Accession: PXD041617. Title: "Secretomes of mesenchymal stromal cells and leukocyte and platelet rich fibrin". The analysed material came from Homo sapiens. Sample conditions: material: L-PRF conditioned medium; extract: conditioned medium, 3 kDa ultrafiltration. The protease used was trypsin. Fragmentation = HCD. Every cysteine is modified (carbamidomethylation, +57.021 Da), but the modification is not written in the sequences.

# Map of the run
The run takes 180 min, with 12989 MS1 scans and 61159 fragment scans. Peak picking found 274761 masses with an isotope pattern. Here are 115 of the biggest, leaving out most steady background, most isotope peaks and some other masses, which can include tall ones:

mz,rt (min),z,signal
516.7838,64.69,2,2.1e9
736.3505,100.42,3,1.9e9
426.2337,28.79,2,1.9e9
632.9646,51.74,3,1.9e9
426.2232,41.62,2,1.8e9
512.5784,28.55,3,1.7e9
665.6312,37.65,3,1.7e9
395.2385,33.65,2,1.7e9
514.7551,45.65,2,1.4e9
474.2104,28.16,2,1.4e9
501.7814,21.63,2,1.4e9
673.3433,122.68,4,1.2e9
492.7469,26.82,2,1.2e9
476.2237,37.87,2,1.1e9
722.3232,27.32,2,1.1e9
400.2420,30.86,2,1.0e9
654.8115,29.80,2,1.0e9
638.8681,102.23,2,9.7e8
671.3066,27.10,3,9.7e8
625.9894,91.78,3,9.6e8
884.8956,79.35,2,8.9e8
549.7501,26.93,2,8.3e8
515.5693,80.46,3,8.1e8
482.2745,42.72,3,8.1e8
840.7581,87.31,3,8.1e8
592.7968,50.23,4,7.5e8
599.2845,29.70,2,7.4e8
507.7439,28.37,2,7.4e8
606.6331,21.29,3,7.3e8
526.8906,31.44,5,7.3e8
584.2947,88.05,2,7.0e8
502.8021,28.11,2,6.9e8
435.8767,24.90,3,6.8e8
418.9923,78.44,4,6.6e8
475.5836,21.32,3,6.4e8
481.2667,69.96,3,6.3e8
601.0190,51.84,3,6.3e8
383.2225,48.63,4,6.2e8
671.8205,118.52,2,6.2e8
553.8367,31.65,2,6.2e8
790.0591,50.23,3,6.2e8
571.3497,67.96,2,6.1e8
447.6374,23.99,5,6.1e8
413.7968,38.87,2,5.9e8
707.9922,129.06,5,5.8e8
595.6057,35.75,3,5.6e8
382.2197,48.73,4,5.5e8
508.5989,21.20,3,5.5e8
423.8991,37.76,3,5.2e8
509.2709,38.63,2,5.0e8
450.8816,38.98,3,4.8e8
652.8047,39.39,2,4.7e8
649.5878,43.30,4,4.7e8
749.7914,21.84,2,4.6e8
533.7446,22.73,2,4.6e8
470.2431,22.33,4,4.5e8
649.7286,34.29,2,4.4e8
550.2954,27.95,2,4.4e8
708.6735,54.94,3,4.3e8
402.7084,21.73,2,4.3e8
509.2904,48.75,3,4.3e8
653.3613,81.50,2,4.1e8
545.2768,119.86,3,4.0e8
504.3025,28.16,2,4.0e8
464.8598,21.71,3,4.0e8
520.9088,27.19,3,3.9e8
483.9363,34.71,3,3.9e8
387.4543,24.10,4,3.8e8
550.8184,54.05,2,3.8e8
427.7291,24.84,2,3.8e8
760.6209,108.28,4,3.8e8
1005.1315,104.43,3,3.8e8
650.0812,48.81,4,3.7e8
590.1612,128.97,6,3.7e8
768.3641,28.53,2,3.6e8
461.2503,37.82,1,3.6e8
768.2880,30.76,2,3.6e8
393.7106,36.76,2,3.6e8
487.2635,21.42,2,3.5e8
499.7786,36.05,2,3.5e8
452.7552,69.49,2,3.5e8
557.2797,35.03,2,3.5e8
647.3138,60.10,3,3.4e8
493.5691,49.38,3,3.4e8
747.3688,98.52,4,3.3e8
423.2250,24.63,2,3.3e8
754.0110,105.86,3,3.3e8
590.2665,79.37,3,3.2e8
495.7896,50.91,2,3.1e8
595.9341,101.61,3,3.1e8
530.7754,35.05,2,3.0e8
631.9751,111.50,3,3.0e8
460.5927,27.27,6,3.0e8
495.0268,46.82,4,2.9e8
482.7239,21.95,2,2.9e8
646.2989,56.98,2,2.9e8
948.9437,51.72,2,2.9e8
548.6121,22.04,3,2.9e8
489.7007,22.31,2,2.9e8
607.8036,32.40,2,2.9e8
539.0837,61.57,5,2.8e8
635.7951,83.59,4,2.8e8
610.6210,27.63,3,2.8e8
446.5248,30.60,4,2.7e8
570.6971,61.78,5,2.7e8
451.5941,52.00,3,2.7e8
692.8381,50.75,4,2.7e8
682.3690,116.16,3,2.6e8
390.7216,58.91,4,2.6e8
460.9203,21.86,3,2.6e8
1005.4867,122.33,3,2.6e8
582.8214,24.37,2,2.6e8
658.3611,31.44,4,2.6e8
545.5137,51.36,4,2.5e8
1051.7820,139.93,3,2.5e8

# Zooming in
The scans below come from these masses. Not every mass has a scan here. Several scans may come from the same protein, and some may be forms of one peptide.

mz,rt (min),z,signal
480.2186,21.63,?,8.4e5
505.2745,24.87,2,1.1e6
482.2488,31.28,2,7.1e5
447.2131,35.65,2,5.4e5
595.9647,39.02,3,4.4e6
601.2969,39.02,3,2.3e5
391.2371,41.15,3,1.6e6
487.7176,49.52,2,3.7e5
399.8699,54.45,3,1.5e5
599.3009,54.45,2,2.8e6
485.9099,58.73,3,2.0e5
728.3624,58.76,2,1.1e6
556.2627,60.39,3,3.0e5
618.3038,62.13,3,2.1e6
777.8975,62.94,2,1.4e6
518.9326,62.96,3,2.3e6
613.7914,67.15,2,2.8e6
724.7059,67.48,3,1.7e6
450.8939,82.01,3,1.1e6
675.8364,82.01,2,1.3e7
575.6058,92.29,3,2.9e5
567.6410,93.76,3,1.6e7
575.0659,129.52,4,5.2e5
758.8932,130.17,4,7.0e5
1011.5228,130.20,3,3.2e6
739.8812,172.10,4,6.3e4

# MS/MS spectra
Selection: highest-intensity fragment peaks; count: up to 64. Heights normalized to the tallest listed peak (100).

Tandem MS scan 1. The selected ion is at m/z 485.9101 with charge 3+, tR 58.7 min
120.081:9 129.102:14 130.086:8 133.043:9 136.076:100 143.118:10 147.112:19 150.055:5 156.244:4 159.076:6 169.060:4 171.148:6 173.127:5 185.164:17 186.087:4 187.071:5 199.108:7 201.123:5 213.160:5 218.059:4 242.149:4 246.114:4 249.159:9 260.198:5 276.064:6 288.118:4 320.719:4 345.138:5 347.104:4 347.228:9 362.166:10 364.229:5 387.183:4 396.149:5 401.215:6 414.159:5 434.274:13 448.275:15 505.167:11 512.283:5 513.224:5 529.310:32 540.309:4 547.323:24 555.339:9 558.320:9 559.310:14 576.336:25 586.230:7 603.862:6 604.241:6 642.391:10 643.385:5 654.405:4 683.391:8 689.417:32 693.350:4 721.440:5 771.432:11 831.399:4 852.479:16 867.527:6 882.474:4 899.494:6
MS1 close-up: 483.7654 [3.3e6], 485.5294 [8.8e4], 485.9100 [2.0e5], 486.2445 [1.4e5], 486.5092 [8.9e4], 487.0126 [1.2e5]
Top hit: TGEGCVYLQTSLK
P(correct): 99%
Other possibilities: none
From: Alpha-2-macroglobulin (A2M, P01023)
Explained peaks: 129.10 is y1-H2O; 130.09 is y1-NH3; 133.04 is imm. C(cam); 136.08 is imm. Y; 147.11 is y1; 159.08 is b2; 169.06 is int. GE-H2O; 173.13 is int. SL-CO; 187.07 is int. GE; 201.12 is int. SL; 218.06 is int. GC; 242.15 is int. LQ; 260.20 is y2; 288.12 is b3; 345.14 is b4; 347.23 is y3; 448.28 is y4; 505.17 is b5; 558.32 is y5-H2O; 559.31 is y5-NH3; 576.34 is y5; 586.23 is b6-H2O; 604.24 is b6; 689.42 is y6; 852.48 is y7

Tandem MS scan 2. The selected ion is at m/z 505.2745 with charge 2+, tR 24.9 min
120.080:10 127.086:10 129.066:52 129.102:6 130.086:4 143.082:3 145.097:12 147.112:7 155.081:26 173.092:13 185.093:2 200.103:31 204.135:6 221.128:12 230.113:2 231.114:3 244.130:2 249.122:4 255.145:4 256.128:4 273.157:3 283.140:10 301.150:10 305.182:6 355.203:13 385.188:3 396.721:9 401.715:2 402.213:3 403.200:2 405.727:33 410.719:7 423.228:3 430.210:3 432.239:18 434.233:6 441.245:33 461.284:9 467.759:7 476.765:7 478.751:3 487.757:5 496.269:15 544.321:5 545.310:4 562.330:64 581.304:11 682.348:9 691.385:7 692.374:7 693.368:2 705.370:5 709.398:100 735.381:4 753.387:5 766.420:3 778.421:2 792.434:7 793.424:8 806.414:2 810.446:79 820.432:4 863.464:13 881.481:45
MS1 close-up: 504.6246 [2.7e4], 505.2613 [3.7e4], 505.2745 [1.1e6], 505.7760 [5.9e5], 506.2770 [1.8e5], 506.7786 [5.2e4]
Top hit: GAATFTRTGK
P(correct): 99%
Other possibilities: none
From: Alpha-2-macroglobulin (A2M, P01023)
Explained peaks: 120.08 is imm. F; 129.07 is b2; 129.10 is y1-H2O; 130.09 is y1-NH3; 143.08 is int. AA; 145.10 is int. AT-CO; 147.11 is y1; 155.08 is int. AT-H2O; 173.09 is int. AT; 200.10 is b3; 204.14 is y2; 221.13 is int. TF-CO; 231.11 is int. TF-H2O; 244.13 is int. AAT; 249.12 is int. TF; 273.16 is y5-NH3^2+; 283.14 is b4-H2O; 301.15 is b4; 305.18 is y3; 355.20 is y6^2+; 396.72 is y7-H2O^2+; 405.73 is y7^2+; 430.21 is b5-H2O; 432.24 is y8-H2O^2+; 441.25 is y8^2+; 461.28 is y4; 467.76 is y9-H2O^2+; 476.77 is y9^2+; 496.27 is precursor-H2O^2+; 544.32 is y5-H2O; 562.33 is y5; 691.39 is y6-H2O; 692.37 is y6-NH3; 705.37 is b7; 709.40 is y6; 778.42 is a8; 792.43 is y7-H2O; 793.42 is y7-NH3; 806.41 is b8; 810.45 is y7; 881.48 is y8

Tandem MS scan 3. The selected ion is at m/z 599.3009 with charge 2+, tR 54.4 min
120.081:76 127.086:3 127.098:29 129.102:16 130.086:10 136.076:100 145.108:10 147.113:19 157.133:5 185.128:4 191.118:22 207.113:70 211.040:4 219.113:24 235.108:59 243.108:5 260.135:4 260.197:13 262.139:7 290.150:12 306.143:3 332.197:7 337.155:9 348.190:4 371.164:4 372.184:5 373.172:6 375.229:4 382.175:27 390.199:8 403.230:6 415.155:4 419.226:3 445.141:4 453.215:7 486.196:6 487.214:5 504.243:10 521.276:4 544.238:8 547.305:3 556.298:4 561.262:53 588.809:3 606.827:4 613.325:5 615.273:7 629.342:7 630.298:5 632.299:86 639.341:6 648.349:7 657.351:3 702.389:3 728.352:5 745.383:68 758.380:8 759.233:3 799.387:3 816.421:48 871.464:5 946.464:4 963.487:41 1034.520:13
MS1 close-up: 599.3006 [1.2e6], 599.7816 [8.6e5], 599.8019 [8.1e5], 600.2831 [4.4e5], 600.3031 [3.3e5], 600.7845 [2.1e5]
Top hit: YAFALAGNQDK
P(correct): 99%
Other possibilities: none
From: Alpha-2-macroglobulin (A2M, P01023)
Explained peaks: 120.08 is imm. F; 129.10 is y1-H2O; 130.09 is y1-NH3; 136.08 is imm. Y; 147.11 is y1; 157.13 is int. AL-CO; 185.13 is int. AL; 191.12 is int. AF-CO; 207.11 is a2; 219.11 is int. AF; 235.11 is b2; 243.11 is int. NQ; 262.14 is y2; 290.15 is int. AFA; 332.20 is int. FAL; 371.16 is int. AGNQ; 372.18 is y3-H2O; 373.17 is y3-NH3; 382.18 is b3; 390.20 is y3; 403.23 is int. AFAL; 415.16 is int. GNQD; 453.22 is b4; 487.21 is y4-NH3; 504.24 is y4; 544.24 is y5-NH3; 561.26 is y5; 615.27 is y6-NH3; 632.30 is y6; 728.35 is y7-NH3; 745.38 is y7; 799.39 is y8-NH3; 816.42 is y8; 946.46 is y9-NH3; 963.49 is y9; 1034.52 is y10

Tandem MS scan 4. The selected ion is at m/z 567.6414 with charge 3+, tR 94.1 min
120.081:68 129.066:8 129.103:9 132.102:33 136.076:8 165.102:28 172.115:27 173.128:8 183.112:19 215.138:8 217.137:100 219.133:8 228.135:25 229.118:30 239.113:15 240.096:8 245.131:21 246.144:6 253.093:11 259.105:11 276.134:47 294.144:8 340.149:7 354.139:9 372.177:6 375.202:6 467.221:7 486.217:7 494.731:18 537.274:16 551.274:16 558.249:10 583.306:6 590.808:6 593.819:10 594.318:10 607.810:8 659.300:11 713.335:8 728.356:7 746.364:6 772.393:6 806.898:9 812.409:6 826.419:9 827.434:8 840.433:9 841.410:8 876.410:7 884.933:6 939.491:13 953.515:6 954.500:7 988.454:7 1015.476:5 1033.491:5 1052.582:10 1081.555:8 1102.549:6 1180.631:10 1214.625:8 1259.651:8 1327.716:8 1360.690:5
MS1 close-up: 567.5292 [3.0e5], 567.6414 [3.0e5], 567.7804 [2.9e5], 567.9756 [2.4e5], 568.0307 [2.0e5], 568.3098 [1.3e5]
Top hit: FQVDNNNRLLLQQV
P(correct): 99%
Other possibilities: none
From: Alpha-2-macroglobulin (A2M, P01023)
Explained peaks: 120.08 is imm. F; 228.14 is y2-H2O; 229.12 is y2-NH3; 246.14 is y2; 259.11 is b2-NH3; 276.13 is b2; 375.20 is b3; 486.22 is b8-NH3^2+; 494.73 is b8^2+; 551.27 is b9^2+; 607.81 is b10^2+; 988.45 is b8; 1214.63 is b10; 1327.72 is b11

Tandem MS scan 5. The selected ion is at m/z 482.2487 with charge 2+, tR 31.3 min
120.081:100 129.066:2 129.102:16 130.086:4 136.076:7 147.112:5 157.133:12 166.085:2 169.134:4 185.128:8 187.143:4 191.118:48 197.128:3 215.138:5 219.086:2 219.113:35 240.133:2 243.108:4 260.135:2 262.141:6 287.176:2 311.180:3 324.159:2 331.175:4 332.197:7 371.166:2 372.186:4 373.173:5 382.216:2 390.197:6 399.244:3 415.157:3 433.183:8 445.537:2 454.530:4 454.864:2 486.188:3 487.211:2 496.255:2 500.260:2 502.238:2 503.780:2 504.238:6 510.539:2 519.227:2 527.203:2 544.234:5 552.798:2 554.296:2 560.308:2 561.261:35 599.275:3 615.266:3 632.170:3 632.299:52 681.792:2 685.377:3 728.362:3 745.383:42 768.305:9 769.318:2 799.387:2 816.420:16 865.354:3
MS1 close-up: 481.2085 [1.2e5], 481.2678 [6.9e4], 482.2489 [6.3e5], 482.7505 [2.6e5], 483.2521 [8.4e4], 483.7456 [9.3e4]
Relative to scan 3, the neutral mass is about 234.10 Da lighter. The peaks in common include that scan's y1, y2, y3, y4, y5, y6, y7 and y8. Moved by the same mass: scan 3's b4 to 219.11 (b2 here).
Top hit: FALAGNQDK
P(correct): 99%
Other possibilities: none
From: Alpha-2-macroglobulin (A2M, P01023)
Explained peaks: 120.08 is imm. F; 129.07 is int. AG; 129.10 is y1-H2O; 130.09 is y1-NH3; 147.11 is y1; 157.13 is int. AL-CO; 185.13 is int. AL; 191.12 is a2; 219.11 is b2; 243.11 is int. NQ; 262.14 is y2; 332.20 is b3; 371.17 is int. AGNQ; 372.19 is y3-H2O; 373.17 is y3-NH3; 390.20 is y3; 415.16 is int. GNQD; 487.21 is y4-NH3; 504.24 is y4; 544.23 is y5-NH3; 561.26 is y5; 615.27 is y6-NH3; 632.30 is y6; 728.36 is y7-NH3; 745.38 is y7; 816.42 is y8

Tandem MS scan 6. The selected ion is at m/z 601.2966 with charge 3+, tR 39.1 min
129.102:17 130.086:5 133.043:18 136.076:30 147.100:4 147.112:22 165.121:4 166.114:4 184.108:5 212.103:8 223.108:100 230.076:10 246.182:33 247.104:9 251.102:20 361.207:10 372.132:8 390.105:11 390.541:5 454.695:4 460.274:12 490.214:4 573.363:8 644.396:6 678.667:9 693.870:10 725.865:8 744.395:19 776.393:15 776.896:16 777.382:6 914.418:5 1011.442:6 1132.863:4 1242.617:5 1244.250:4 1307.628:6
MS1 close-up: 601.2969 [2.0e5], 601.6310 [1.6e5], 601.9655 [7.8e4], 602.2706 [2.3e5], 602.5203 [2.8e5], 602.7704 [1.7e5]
Top hit: SYTGSRSASNM(+15.99)AIVDVK
P(correct): 99%
Other possibilities: none
From: Alpha-2-macroglobulin (A2M, P01023)
Explained peaks: 129.10 is y1-H2O; 130.09 is y1-NH3; 136.08 is imm. Y; 147.11 is y1; 223.11 is a2; 246.18 is y2; 251.10 is b2; 361.21 is y3; 460.27 is y4; 573.36 is y5; 644.40 is y6; 693.87 is y14-CH4SO^2+; 725.87 is y14^2+; 744.40 is y15-CH4SO^2+; 776.39 is y15^2+; 776.90 is y15^2+ isotope; 1011.44 is b10

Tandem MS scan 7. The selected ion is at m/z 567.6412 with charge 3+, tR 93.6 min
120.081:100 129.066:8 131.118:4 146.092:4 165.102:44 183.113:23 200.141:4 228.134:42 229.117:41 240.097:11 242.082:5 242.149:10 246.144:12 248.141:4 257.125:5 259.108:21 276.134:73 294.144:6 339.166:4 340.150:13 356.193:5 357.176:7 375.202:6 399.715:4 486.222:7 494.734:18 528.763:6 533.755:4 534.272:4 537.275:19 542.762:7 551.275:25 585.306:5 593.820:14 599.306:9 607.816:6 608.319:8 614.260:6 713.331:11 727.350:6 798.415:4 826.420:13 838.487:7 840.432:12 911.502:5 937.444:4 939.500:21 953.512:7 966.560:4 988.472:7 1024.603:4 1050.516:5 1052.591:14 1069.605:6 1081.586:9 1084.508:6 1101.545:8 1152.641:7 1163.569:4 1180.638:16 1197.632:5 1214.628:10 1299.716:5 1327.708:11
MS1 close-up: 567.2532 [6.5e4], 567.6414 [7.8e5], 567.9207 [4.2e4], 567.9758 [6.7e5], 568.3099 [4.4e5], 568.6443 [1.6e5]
The same precursor as scan 4 and at about the same time. Shared peaks include that scan's b2, b3, b8^2+, b9^2+, b10, b10^2+, b11 and y2.
Top hit: FQVDNNNRLLLQQV
P(correct): 99%
Other possibilities: none
From: Alpha-2-macroglobulin (A2M, P01023)
Explained peaks: 120.08 is imm. F; 228.13 is y2-H2O; 229.12 is y2-NH3; 242.15 is int. LQ; 246.14 is y2; 248.14 is a2; 257.13 is int. QQ; 259.11 is b2-NH3; 276.13 is b2; 356.19 is y3-H2O; 357.18 is y3-NH3; 375.20 is b3; 486.22 is b8-NH3^2+; 494.73 is b8^2+; 542.76 is b9-NH3^2+; 551.28 is b9^2+; 599.31 is b10-NH3^2+; 607.82 is b10^2+; 608.32 is b10^2+ isotope; 1084.51 is b9-NH3; 1101.55 is b9; 1214.63 is b10; 1299.72 is a11; 1327.71 is b11

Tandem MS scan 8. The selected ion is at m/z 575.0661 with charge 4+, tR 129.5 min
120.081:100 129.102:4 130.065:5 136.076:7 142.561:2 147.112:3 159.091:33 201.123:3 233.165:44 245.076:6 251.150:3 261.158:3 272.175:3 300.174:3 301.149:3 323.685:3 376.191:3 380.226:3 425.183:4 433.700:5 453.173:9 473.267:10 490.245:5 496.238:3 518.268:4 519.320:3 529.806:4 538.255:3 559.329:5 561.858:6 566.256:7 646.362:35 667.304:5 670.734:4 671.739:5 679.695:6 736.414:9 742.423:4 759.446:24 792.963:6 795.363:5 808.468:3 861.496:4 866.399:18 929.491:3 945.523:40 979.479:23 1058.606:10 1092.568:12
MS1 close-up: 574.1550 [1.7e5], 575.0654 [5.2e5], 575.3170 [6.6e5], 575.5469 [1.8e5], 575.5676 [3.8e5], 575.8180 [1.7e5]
Top hit: FIDEAHITQALIWLSQRQK
P(correct): 99%
Other possibilities: none
From: Alpha-2-macroglobulin (A2M, P01023)
Explained peaks: 120.08 is imm. F; 129.10 is y1-H2O; 147.11 is y1; 159.09 is imm. W; 201.12 is int. LS; 233.17 is a2; 245.08 is int. DE; 251.15 is int. HI; 261.16 is b2; 301.15 is int. TQA; 323.69 is y5^2+; 376.19 is b3; 380.23 is y6^2+; 453.17 is int. DEAH; 473.27 is y7^2+; 529.81 is y8^2+; 559.33 is y4; 646.36 is y5; 679.70 is y17^3+; 736.41 is y12^2+; 742.42 is y6-NH3; 759.45 is y6; 792.96 is y13^2+; 861.50 is y14^2+; 945.52 is y7; 1058.61 is y8

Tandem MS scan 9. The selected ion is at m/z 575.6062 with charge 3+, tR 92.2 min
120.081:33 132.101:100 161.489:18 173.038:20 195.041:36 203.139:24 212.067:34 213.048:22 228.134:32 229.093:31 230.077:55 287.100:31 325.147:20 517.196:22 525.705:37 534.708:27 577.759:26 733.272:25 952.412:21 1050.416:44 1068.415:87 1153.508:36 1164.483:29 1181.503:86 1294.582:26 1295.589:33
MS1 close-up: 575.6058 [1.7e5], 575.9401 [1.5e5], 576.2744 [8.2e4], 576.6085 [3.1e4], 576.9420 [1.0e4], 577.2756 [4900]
Top hit: DNGCFRSSGSLLNNAI
P(correct): 90%
Other possibilities: none
From: Alpha-2-macroglobulin (A2M, P01023) (or a close relative)
Explained peaks: 120.08 is imm. F; 132.10 is y1; 203.14 is y2; 212.07 is b2-H2O; 213.05 is b2-NH3; 228.13 is int. LN; 229.09 is int. NN; 230.08 is b2; 287.10 is b3; 525.71 is b10-H2O^2+; 534.71 is b10^2+; 733.27 is b6-NH3; 1050.42 is b10-H2O; 1068.42 is b10; 1153.51 is a11; 1164.48 is b11-NH3; 1181.50 is b11; 1294.58 is b12; 1295.59 is b12 isotope

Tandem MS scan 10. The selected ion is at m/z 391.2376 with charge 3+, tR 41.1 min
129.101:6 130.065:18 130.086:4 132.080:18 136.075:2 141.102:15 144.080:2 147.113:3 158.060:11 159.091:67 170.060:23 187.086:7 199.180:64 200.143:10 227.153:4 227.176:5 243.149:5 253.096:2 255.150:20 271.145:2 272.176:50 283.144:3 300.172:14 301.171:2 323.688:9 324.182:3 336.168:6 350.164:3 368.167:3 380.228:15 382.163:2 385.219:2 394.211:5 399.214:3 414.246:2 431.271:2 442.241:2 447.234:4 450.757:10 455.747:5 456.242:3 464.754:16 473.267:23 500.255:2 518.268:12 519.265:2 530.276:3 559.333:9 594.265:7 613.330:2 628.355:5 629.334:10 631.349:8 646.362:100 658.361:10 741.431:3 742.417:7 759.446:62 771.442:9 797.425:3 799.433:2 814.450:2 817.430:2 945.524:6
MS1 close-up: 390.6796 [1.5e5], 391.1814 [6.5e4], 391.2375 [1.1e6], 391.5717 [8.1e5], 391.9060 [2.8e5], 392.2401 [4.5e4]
Relative to scan 8, this peptide measures about 1125.54 Da lighter. Shared peaks include that scan's y1, y4, y5, y5^2+, y6, y6^2+, y7 and y7^2+.
Top hit: LIWLSQRQK
P(correct): 99%
Other possibilities: none
From: Alpha-2-macroglobulin (A2M, P01023)
Explained peaks: 129.10 is y1-H2O; 130.09 is y1-NH3; 147.11 is y1; 159.09 is imm. W; 199.18 is a2; 227.18 is b2; 272.18 is int. IW-CO; 300.17 is int. IW; 323.69 is y5^2+; 380.23 is y6^2+; 414.25 is y3-NH3; 431.27 is y3; 464.75 is y7-NH3^2+; 473.27 is y7^2+; 500.26 is int. SQRQ; 559.33 is y4; 628.36 is y5-H2O; 629.33 is y5-NH3; 646.36 is y5; 741.43 is b6; 742.42 is y6-NH3; 759.45 is y6; 945.52 is y7

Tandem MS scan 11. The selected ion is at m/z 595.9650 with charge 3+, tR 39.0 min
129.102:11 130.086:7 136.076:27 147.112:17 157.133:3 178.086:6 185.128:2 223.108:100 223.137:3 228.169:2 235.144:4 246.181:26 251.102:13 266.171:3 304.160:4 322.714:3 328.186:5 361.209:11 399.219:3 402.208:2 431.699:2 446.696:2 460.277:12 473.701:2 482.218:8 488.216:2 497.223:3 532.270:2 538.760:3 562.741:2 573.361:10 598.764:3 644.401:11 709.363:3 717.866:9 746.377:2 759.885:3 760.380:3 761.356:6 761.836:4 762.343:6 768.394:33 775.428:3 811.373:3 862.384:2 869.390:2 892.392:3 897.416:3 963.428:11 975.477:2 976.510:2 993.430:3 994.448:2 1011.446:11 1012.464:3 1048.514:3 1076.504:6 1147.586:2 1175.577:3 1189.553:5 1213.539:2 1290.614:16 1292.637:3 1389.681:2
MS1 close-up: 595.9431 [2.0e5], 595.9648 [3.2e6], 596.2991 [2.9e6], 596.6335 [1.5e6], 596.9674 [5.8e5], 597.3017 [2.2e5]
Relative to scan 6, the neutral mass is about 15.99 Da lighter. Recurring here: scan 6's b2, b10, y1, y2, y3, y4, y5 and y6. Shifted by that mass, divided by the ion's charge: scan 6's y14^2+ to 717.87, y15^2+ to 768.39.
Top hit: SYTGSRSASNMAIVDVK
P(correct): 99%
Other possibilities: none
From: Alpha-2-macroglobulin (A2M, P01023)
Explained peaks: 129.10 is y1-H2O; 130.09 is y1-NH3; 136.08 is imm. Y; 147.11 is y1; 157.13 is int. AI-CO; 185.13 is int. AI; 223.11 is a2; 228.17 is y2-H2O; 246.18 is y2; 251.10 is b2; 328.19 is int. IVD; 361.21 is y3; 402.21 is int. TGSR; 460.28 is y4; 497.22 is b10-H2O^2+; 562.74 is b11-H2O^2+; 573.36 is y5; 644.40 is y6; 709.36 is y14-NH3^2+; 717.87 is y14^2+; 759.89 is y15-NH3^2+; 760.38 is y15-NH3^2+ isotope; 762.34 is b15-NH3^2+; 768.39 is y15^2+; 775.43 is y7; 811.37 is b16-H2O^2+; 897.42 is b9; 976.51 is y9; 993.43 is b10-H2O; 1011.45 is b10; 1213.54 is b12

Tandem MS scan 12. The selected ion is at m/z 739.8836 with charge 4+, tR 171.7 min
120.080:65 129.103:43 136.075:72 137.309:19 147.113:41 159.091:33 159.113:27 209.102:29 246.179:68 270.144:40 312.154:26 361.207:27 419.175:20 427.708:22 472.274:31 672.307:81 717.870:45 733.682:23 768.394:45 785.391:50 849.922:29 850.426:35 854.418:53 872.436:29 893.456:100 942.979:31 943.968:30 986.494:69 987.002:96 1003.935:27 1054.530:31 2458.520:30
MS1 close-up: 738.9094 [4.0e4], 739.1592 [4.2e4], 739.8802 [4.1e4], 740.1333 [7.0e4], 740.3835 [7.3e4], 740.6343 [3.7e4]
Compared with scan 11, the neutral mass is about 1170.63 Da heavier. Recurring here: that scan's y1, y2, y3, y14^2+ and y15^2+.
Top hit: AHTSFQISLSVSYTGSRSASNMAIVDVK
P(correct): 90%
Other possibilities: none
From: Alpha-2-macroglobulin (A2M, P01023)
Explained peaks: 120.08 is imm. F; 129.10 is y1-H2O; 136.08 is imm. Y; 147.11 is y1; 209.10 is b2; 246.18 is y2; 361.21 is y3; 427.71 is b8-H2O^2+; 672.31 is b6; 717.87 is y14^2+; 768.39 is y15^2+; 785.39 is b7; 849.92 is y16^2+; 850.43 is y16^2+ isotope; 854.42 is b8-H2O; 872.44 is b8; 893.46 is y17^2+; 942.98 is y18^2+; 986.49 is y19^2+; 987.00 is y19^2+ isotope; 1054.53 is b10-H2O

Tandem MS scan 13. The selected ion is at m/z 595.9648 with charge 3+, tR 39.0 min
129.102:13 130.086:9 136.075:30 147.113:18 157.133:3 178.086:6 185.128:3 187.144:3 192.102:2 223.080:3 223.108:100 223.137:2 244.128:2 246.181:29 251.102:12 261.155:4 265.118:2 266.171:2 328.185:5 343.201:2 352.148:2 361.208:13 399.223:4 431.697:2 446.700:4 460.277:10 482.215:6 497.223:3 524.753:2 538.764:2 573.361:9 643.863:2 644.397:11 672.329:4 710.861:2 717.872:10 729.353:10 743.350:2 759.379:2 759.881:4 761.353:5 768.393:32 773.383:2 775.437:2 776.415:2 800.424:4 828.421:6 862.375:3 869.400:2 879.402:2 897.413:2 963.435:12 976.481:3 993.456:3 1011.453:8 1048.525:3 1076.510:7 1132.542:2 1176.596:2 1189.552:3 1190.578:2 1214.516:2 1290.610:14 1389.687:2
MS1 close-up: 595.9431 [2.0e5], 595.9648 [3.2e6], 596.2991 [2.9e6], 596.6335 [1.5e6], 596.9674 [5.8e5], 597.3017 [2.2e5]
Same precursor as scan 11 and at about the same time. Shared peaks include scan 11's y2, y3, y4, y5, y6, y7, y14^2+ and y15^2+.
Top hit: SYTGSRSASNMAIVDVK
P(correct): 99%
Other possibilities: none
From: Alpha-2-macroglobulin (A2M, P01023)
Explained peaks: 129.10 is y1-H2O; 130.09 is y1-NH3; 136.08 is imm. Y; 147.11 is y1; 157.13 is int. AI-CO; 185.13 is int. AI; 223.11 is a2; 246.18 is y2; 251.10 is b2; 265.12 is int. YT; 328.19 is int. IVD; 343.20 is y3-H2O; 352.15 is b3; 361.21 is y3; 399.22 is int. AIVD; 460.28 is y4; 497.22 is b10-H2O^2+; 573.36 is y5; 644.40 is y6; 717.87 is y14^2+; 759.88 is y15-NH3^2+; 768.39 is y15^2+; 775.44 is y7; 879.40 is b9-H2O; 897.41 is b9; 1011.45 is b10

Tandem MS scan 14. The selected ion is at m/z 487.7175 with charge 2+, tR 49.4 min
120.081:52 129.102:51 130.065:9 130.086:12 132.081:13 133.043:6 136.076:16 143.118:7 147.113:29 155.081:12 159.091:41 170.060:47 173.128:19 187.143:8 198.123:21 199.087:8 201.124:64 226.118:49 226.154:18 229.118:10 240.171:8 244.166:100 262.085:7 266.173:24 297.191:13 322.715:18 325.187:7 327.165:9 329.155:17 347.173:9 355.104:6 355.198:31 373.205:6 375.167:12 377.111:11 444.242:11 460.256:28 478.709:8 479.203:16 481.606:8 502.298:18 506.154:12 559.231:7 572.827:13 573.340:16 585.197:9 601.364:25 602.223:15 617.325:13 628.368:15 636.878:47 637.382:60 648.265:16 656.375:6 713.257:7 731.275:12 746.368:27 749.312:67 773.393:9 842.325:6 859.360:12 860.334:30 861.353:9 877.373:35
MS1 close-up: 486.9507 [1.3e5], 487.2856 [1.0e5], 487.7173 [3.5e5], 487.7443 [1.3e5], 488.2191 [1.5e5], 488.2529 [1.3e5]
Top hit: PQTCDEPK
P(correct): 99%
Other possibilities: none
From: Alpha-2-macroglobulin (A2M, P01023)
Explained peaks: 129.10 is y1-H2O; 130.09 is y1-NH3; 133.04 is imm. C(cam); 147.11 is y1; 198.12 is a2; 226.12 is b2; 226.15 is y2-H2O; 244.17 is y2; 327.17 is b3; 355.20 is y3-H2O; 373.21 is y3; 377.11 is int. TCD; 478.71 is precursor-H2O^2+; 479.20 is precursor-NH3^2+; 506.15 is int. TCDE; 585.20 is b5-NH3; 602.22 is b5; 648.27 is y5; 713.26 is b6-H2O; 749.31 is y6; 859.36 is y7-H2O; 877.37 is y7

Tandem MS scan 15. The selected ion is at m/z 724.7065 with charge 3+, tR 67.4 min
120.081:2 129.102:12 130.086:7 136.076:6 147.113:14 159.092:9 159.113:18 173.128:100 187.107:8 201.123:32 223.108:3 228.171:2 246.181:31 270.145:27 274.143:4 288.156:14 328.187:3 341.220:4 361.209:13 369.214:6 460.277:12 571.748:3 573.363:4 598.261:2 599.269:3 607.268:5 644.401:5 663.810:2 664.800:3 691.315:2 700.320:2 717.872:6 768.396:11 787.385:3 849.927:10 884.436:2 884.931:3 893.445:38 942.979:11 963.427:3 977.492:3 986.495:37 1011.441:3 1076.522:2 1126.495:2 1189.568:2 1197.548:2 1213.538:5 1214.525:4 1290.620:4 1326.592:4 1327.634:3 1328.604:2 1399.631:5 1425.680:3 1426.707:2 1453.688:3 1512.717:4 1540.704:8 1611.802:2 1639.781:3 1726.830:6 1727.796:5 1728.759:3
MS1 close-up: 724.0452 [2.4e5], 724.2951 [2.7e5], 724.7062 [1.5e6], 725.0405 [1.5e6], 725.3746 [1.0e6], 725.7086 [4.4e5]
Compared with scan 11, the neutral mass is about 386.22 Da heavier. The peaks in common include that scan's y1, y2, y3, y4, y5, y6, y14^2+ and y15^2+.
Top hit: SLSVSYTGSRSASNMAIVDVK
P(correct): 99%
Other possibilities: none
From: Alpha-2-macroglobulin (A2M, P01023)
Explained peaks: 129.10 is y1-H2O; 130.09 is y1-NH3; 136.08 is imm. Y; 147.11 is y1; 159.11 is int. SV-CO; 173.13 is a2; 187.11 is int. SV; 201.12 is b2; 228.17 is y2-H2O; 246.18 is y2; 270.15 is b3-H2O; 288.16 is b3; 328.19 is int. IVD; 361.21 is y3; 369.21 is b4-H2O; 460.28 is y4; 573.36 is y5; 644.40 is y6; 717.87 is y14^2+; 768.40 is y15^2+; 849.93 is y16^2+; 884.44 is y17-H2O^2+; 884.93 is y17-NH3^2+; 893.45 is y17^2+; 942.98 is y18^2+; 977.49 is y19-H2O^2+; 986.50 is y19^2+

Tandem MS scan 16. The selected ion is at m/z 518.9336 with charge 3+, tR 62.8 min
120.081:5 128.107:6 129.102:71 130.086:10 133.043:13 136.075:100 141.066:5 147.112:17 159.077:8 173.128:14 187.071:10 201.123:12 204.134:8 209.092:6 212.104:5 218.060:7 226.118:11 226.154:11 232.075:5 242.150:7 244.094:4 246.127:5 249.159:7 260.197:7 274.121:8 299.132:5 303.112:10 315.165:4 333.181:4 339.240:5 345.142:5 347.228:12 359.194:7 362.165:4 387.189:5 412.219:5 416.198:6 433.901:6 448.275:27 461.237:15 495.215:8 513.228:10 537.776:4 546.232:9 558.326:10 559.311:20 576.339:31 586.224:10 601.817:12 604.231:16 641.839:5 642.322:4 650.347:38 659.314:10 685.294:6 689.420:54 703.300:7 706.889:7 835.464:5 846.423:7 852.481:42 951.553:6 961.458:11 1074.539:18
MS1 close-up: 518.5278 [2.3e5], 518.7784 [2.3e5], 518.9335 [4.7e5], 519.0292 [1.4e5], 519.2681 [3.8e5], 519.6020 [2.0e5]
Against scan 1, the neutral mass is about 99.07 Da heavier. The peaks in common include scan 1's y1, y2, y3, y4, y5, y6 and y7. Shifted by that mass: that scan's b3 to 387.19 (b4 here), b5 to 604.23 (b6 here), b6 to 703.30 (b7 here).
Top hit: VTGEGCVYLQTSLK
P(correct): 99%
Other possibilities: none
From: Alpha-2-macroglobulin (A2M, P01023)
Explained peaks: 129.10 is y1-H2O; 130.09 is y1-NH3; 133.04 is imm. C(cam); 136.08 is imm. Y; 141.07 is int. TG-H2O; 147.11 is y1; 159.08 is int. TG; 173.13 is a2; 187.07 is int. GE; 201.12 is b2; 218.06 is int. GC; 242.15 is int. LQ; 244.09 is int. GEG; 260.20 is y2; 345.14 is int. TGEG; 347.23 is y3; 359.19 is a4; 387.19 is b4; 448.28 is y4; 558.33 is y5-H2O; 559.31 is y5-NH3; 576.34 is y5; 586.22 is b6-H2O; 604.23 is b6; 685.29 is b7-H2O; 689.42 is y6; 703.30 is b7; 852.48 is y7; 951.55 is y8

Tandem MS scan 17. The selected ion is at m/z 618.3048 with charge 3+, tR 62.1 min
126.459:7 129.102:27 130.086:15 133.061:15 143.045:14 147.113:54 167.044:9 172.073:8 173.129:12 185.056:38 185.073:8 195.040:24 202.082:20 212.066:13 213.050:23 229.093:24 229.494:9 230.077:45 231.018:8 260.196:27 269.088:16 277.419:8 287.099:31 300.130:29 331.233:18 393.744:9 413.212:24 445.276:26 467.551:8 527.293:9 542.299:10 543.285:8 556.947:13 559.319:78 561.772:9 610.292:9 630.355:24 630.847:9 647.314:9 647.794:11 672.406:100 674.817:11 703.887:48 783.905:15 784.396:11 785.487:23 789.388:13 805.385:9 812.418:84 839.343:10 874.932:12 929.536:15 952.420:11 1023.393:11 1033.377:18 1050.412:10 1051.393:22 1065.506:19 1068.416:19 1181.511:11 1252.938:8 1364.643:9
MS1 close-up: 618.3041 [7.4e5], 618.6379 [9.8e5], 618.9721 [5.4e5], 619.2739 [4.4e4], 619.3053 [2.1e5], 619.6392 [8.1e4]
Against scan 9, the neutral mass is about 128.10 Da heavier. Shared peaks include that scan's b2, b3 and b10. Moved by the same mass: that scan's y1 to 260.20 (y2 here), y2 to 331.23 (y3 here).
Top hit: DNGCFRSSGSLLNNAIK
P(correct): 99%
Other possibilities: none
From: Alpha-2-macroglobulin (A2M, P01023) (or a close relative)
Explained peaks: 129.10 is y1-H2O; 130.09 is y1-NH3; 147.11 is y1; 172.07 is int. NG; 202.08 is a2; 212.07 is b2-H2O; 213.05 is b2-NH3; 229.09 is int. NN; 230.08 is b2; 260.20 is y2; 269.09 is b3-H2O; 287.10 is b3; 300.13 is int. NNA; 331.23 is y3; 413.21 is int. LNNA; 445.28 is y4; 559.32 is y5; 630.36 is y12^2+; 647.79 is b12^2+; 672.41 is y6; 703.89 is y13^2+; 783.91 is y14^2+; 785.49 is y7; 812.42 is y15^2+; 929.54 is y9; 1050.41 is b10-H2O; 1051.39 is b10-NH3; 1068.42 is b10

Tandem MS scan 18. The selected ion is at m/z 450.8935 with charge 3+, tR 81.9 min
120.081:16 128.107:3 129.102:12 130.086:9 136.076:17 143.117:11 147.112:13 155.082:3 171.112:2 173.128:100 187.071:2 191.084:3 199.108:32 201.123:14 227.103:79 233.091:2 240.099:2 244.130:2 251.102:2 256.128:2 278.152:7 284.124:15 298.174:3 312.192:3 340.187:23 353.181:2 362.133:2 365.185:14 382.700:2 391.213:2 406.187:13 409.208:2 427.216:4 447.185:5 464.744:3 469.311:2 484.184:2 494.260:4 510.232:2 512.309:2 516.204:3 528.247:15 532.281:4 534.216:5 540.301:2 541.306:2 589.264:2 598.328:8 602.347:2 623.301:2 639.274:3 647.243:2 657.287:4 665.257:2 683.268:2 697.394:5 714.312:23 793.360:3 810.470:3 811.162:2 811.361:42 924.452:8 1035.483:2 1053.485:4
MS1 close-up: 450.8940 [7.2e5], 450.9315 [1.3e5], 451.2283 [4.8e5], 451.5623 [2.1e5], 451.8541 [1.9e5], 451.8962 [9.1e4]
Top hit: SLPELPGEYSMK
P(correct): 99%
Other possibilities: none
From: Alpha-2-macroglobulin (A2M, P01023)
Explained peaks: 129.10 is y1-H2O; 130.09 is y1-NH3; 136.08 is imm. Y; 147.11 is y1; 155.08 is int. PG; 173.13 is a2; 187.07 is int. GE; 199.11 is int. PE-CO; 201.12 is b2; 227.10 is int. PE; 233.09 is int. YS-H2O; 251.10 is int. YS; 278.15 is y2; 284.12 is int. PGE; 298.17 is b3; 340.19 is int. LPE; 365.19 is y3; 406.19 is y7^2+; 409.21 is b4-H2O; 427.22 is b4; 447.19 is int. PGEY; 494.26 is int. PELPG; 510.23 is y4-H2O; 512.31 is a5; 528.25 is y4; 534.22 is int. PGEYS; 540.30 is b5; 623.30 is y11-H2O^2+; 639.27 is y5-H2O; 657.29 is y5; 665.26 is int. PGEYSM; 714.31 is y6; 793.36 is y7-H2O; 811.36 is y7; 924.45 is y8; 1035.48 is y9-H2O; 1053.49 is y9

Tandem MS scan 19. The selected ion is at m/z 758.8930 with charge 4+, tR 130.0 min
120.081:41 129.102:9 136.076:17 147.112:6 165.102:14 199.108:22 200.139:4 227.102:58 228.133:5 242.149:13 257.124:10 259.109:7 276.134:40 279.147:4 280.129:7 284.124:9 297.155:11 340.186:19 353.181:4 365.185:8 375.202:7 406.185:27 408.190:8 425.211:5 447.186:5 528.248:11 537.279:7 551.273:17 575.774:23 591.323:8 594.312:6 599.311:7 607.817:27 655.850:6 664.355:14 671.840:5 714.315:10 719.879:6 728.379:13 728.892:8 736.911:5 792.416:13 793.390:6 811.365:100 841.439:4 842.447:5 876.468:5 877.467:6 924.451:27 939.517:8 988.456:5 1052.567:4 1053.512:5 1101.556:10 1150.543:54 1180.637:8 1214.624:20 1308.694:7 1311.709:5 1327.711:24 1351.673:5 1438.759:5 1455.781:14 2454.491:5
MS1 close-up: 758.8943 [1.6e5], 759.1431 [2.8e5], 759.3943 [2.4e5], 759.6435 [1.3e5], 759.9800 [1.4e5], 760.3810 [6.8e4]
Compared with scan 4, this peptide measures about 1331.64 Da heavier. The peaks in common include that scan's b2, b3, b8, b9^2+, b10, b10^2+ and b11.
Top hit: FQVDNNNRLLLQQVSLPELPGEYSMK
P(correct): 99%
Other possibilities: none
From: Alpha-2-macroglobulin (A2M, P01023)
Explained peaks: 120.08 is imm. F; 129.10 is y1-H2O; 136.08 is imm. Y; 147.11 is y1; 199.11 is int. PE-CO; 200.14 is int. QV-CO; 227.10 is int. PE; 228.13 is int. QV; 242.15 is int. LQ; 257.12 is int. QQ; 259.11 is b2-NH3; 276.13 is b2; 284.12 is int. PGE; 340.19 is int. LPE; 365.19 is y3; 375.20 is b3; 406.19 is y7^2+; 447.19 is int. PGEY; 528.25 is y4; 551.27 is b9^2+; 575.77 is y10^2+; 599.31 is b10-NH3^2+; 607.82 is b10^2+; 655.85 is b11-NH3^2+; 664.36 is b11^2+; 714.32 is y6; 719.88 is b12-NH3^2+; 728.38 is b12^2+; 792.42 is b13^2+; 811.37 is y7; 876.47 is b15-H2O^2+; 924.45 is y8; 988.46 is b8; 1150.54 is y10; 1214.62 is b10; 1327.71 is b11; 1455.78 is b12

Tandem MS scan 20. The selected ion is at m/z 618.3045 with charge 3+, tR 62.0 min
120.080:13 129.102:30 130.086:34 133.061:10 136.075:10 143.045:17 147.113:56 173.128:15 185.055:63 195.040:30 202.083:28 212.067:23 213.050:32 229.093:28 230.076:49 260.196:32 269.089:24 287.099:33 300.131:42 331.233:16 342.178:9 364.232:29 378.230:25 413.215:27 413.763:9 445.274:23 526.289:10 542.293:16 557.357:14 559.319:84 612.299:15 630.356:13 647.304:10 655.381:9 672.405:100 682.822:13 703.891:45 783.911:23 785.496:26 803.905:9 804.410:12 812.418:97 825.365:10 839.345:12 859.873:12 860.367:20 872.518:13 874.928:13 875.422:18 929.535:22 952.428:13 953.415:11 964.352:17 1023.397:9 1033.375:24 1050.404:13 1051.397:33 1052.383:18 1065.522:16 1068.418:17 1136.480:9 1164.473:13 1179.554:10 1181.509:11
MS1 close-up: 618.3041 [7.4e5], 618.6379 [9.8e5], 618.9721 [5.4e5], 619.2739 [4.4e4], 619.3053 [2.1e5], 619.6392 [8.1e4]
The same precursor as scan 17 and at about the same time. The peaks in common include that scan's y5, y6, y7, y9, y12^2+, y13^2+, y14^2+ and y15^2+.
Top hit: DNGCFRSSGSLLNNAIK
P(correct): 99%
Other possibilities: none
From: Alpha-2-macroglobulin (A2M, P01023) (or a close relative)
Explained peaks: 120.08 is imm. F; 129.10 is y1-H2O; 130.09 is y1-NH3; 147.11 is y1; 202.08 is a2; 212.07 is b2-H2O; 213.05 is b2-NH3; 229.09 is int. NN; 230.08 is b2; 260.20 is y2; 269.09 is b3-H2O; 287.10 is b3; 300.13 is int. NNA; 331.23 is y3; 342.18 is int. LNN; 413.22 is int. LNNA; 445.27 is y4; 542.29 is y5-NH3; 559.32 is y5; 612.30 is precursor-H2O^3+; 630.36 is y12^2+; 655.38 is y6-NH3; 672.41 is y6; 703.89 is y13^2+; 783.91 is y14^2+; 785.50 is y7; 803.91 is y15-NH3^2+; 804.41 is y15-NH3^2+ isotope; 812.42 is y15^2+; 872.52 is y8; 929.54 is y9; 964.35 is b9-NH3; 1050.40 is b10-H2O; 1051.40 is b10-NH3; 1068.42 is b10; 1164.47 is b11-NH3; 1181.51 is b11

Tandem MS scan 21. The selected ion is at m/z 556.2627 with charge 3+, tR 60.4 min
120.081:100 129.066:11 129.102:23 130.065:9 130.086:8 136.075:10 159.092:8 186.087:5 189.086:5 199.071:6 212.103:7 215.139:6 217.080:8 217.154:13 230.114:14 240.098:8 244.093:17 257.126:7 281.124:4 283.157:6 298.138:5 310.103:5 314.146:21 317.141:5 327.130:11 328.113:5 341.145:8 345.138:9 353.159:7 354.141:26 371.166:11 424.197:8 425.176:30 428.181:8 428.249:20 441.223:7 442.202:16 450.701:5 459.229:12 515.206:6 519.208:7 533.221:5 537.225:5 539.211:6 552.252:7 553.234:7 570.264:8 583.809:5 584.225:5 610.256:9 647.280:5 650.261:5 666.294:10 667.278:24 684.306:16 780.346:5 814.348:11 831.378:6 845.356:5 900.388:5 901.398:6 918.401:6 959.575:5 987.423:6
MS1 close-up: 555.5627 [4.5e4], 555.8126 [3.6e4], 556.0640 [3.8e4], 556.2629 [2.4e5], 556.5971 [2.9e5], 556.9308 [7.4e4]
Top hit: QQNAQGGFSSTQDTVV
P(correct): 99%
Other possibilities: none
From: Alpha-2-macroglobulin (A2M, P01023) (or a close relative)
Explained peaks: 120.08 is imm. F; 186.09 is int. NA; 189.09 is int. ST; 199.07 is int. DT-H2O; 212.10 is int. TQ-H2O; 217.08 is int. DT; 217.15 is y2; 230.11 is int. TQ; 240.10 is b2-NH3; 244.09 is int. QD; 257.13 is b2; 314.15 is int. QNA; 327.13 is int. TQD-H2O; 345.14 is int. TQD; 353.16 is b3-H2O; 354.14 is b3-NH3; 371.17 is b3; 424.20 is b4-H2O; 425.18 is b4-NH3; 442.20 is b4; 552.25 is b5-H2O; 553.23 is b5-NH3; 570.26 is b5; 610.26 is b6-NH3; 666.29 is b7-H2O; 667.28 is b7-NH3; 684.31 is b7; 814.35 is b8-NH3; 831.38 is b8; 900.39 is b9-H2O; 918.40 is b9; 987.42 is b10-H2O

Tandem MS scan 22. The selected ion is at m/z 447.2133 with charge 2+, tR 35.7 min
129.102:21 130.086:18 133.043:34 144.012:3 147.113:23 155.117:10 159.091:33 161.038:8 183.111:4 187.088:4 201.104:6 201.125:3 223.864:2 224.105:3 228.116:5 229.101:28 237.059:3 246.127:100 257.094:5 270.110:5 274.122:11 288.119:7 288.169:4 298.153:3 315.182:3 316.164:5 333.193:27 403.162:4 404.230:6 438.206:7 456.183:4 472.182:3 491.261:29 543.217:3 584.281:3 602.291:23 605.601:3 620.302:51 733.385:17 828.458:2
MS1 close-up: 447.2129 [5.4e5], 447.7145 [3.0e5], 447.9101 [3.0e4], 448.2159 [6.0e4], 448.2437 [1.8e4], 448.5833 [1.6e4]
Top hit: CLESAWK
P(correct): 99%
Other possibilities: none
From: Alpha-2-macroglobulin (A2M, P01023)
Explained peaks: 129.10 is y1-H2O; 130.09 is y1-NH3; 133.04 is a1; 147.11 is y1; 159.09 is imm. W; 246.13 is a2; 270.11 is int. ESA-H2O; 274.12 is b2; 288.12 is int. ESA; 315.18 is y2-H2O; 316.16 is y2-NH3; 333.19 is y2; 403.16 is b3; 404.23 is y3; 438.21 is precursor-H2O^2+; 472.18 is b4-H2O; 491.26 is y4; 543.22 is b5-H2O; 602.29 is y5-H2O; 620.30 is y5; 733.39 is y6

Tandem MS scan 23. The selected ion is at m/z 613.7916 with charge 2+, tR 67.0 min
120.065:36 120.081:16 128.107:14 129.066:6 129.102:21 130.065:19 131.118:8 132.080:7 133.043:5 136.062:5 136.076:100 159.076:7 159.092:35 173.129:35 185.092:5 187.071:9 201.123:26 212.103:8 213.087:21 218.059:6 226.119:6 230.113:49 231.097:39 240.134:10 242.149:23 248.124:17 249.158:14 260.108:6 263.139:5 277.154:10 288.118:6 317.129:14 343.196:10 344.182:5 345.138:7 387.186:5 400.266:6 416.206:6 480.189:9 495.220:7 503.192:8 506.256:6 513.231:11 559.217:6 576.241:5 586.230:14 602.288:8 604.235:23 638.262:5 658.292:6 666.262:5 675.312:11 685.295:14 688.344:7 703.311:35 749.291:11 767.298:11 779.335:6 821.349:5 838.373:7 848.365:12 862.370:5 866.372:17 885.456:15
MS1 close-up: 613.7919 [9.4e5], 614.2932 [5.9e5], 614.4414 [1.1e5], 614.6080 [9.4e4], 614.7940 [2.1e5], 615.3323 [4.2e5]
Relative to scan 16, this peptide measures about 328.21 Da lighter. Shared peaks include scan 16's b2, b4, b6 and b7. Shifted by that mass: scan 16's y4 to 120.07 (y1 here), y5 to 248.12 (y2 here).
Top hit: VTGEGCVYLQT
P(correct): 99%
Other possibilities: none
From: Alpha-2-macroglobulin (A2M, P01023)
Explained peaks: 120.07 is y1; 133.04 is imm. C(cam); 136.08 is imm. Y; 159.08 is int. TG; 173.13 is a2; 187.07 is int. GE; 201.12 is b2; 218.06 is int. GC; 230.11 is y2-H2O; 231.10 is y2-NH3; 240.13 is b3-H2O; 242.15 is int. LQ; 248.12 is y2; 249.16 is int. YL-CO; 260.11 is int. CV; 263.14 is int. VY; 277.15 is int. YL; 288.12 is int. TGE; 317.13 is int. GCV; 343.20 is y3-H2O; 344.18 is y3-NH3; 345.14 is int. TGEG; 387.19 is b4; 480.19 is int. GCVY; 506.26 is y4-H2O; 576.24 is a6; 586.23 is b6-H2O; 604.24 is b6; 675.31 is a7; 685.30 is b7-H2O; 703.31 is b7; 838.37 is a8; 848.37 is b8-H2O; 866.37 is b8

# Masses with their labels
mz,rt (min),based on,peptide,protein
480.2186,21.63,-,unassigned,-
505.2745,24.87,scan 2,GAATFTRTGK,A2M
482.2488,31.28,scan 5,FALAGNQDK,A2M
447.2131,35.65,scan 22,CLESAWK,A2M
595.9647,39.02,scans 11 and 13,SYTGSRSASNMAIVDVK,A2M
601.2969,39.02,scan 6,SYTGSRSASNM(+15.99)AIVDVK,A2M
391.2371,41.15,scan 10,LIWLSQRQK,A2M
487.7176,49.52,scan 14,PQTCDEPK,A2M
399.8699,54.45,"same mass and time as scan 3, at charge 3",YAFALAGNQDK,A2M
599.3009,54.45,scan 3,YAFALAGNQDK,A2M
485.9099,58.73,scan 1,TGEGCVYLQTSLK,A2M
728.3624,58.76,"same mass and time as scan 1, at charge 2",TGEGCVYLQTSLK,A2M
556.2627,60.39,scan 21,QQNAQGGFSSTQDTVV,A2M (or a close relative)
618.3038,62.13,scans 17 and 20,DNGCFRSSGSLLNNAIK,A2M (or a close relative)
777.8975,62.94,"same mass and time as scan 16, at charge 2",VTGEGCVYLQTSLK,A2M
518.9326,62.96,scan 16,VTGEGCVYLQTSLK,A2M
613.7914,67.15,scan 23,VTGEGCVYLQT,A2M
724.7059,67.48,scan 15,SLSVSYTGSRSASNMAIVDVK,A2M
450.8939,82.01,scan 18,SLPELPGEYSMK,A2M
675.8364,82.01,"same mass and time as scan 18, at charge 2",SLPELPGEYSMK,A2M
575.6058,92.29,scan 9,DNGCFRSSGSLLNNAI,A2M (or a close relative)
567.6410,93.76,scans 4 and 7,FQVDNNNRLLLQQV,A2M
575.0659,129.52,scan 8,FIDEAHITQALIWLSQRQK,A2M
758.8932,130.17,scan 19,FQVDNNNRLLLQQVSLPELPGEYSMK,A2M
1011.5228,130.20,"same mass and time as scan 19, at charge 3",FQVDNNNRLLLQQVSLPELPGEYSMK,A2M
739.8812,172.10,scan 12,AHTSFQISLSVSYTGSRSASNMAIVDVK,A2M

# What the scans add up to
- Scans 1, 2, 3, 4, 5, 6, 7, 8, 9, 10, 11, 12, 13, 14, 15, 16, 17, 18, 19, 20, 21, 22 and 23: 19 peptides of Alpha-2-macroglobulin (A2M, P01023). These scans cover residues 1057-1092, 1127-1133, 1152-1162, 1241-1256, 1265-1274, 1290-1329 and 1349-1384 of its 1474 residues. 3 of the peptides could also come from a close relative.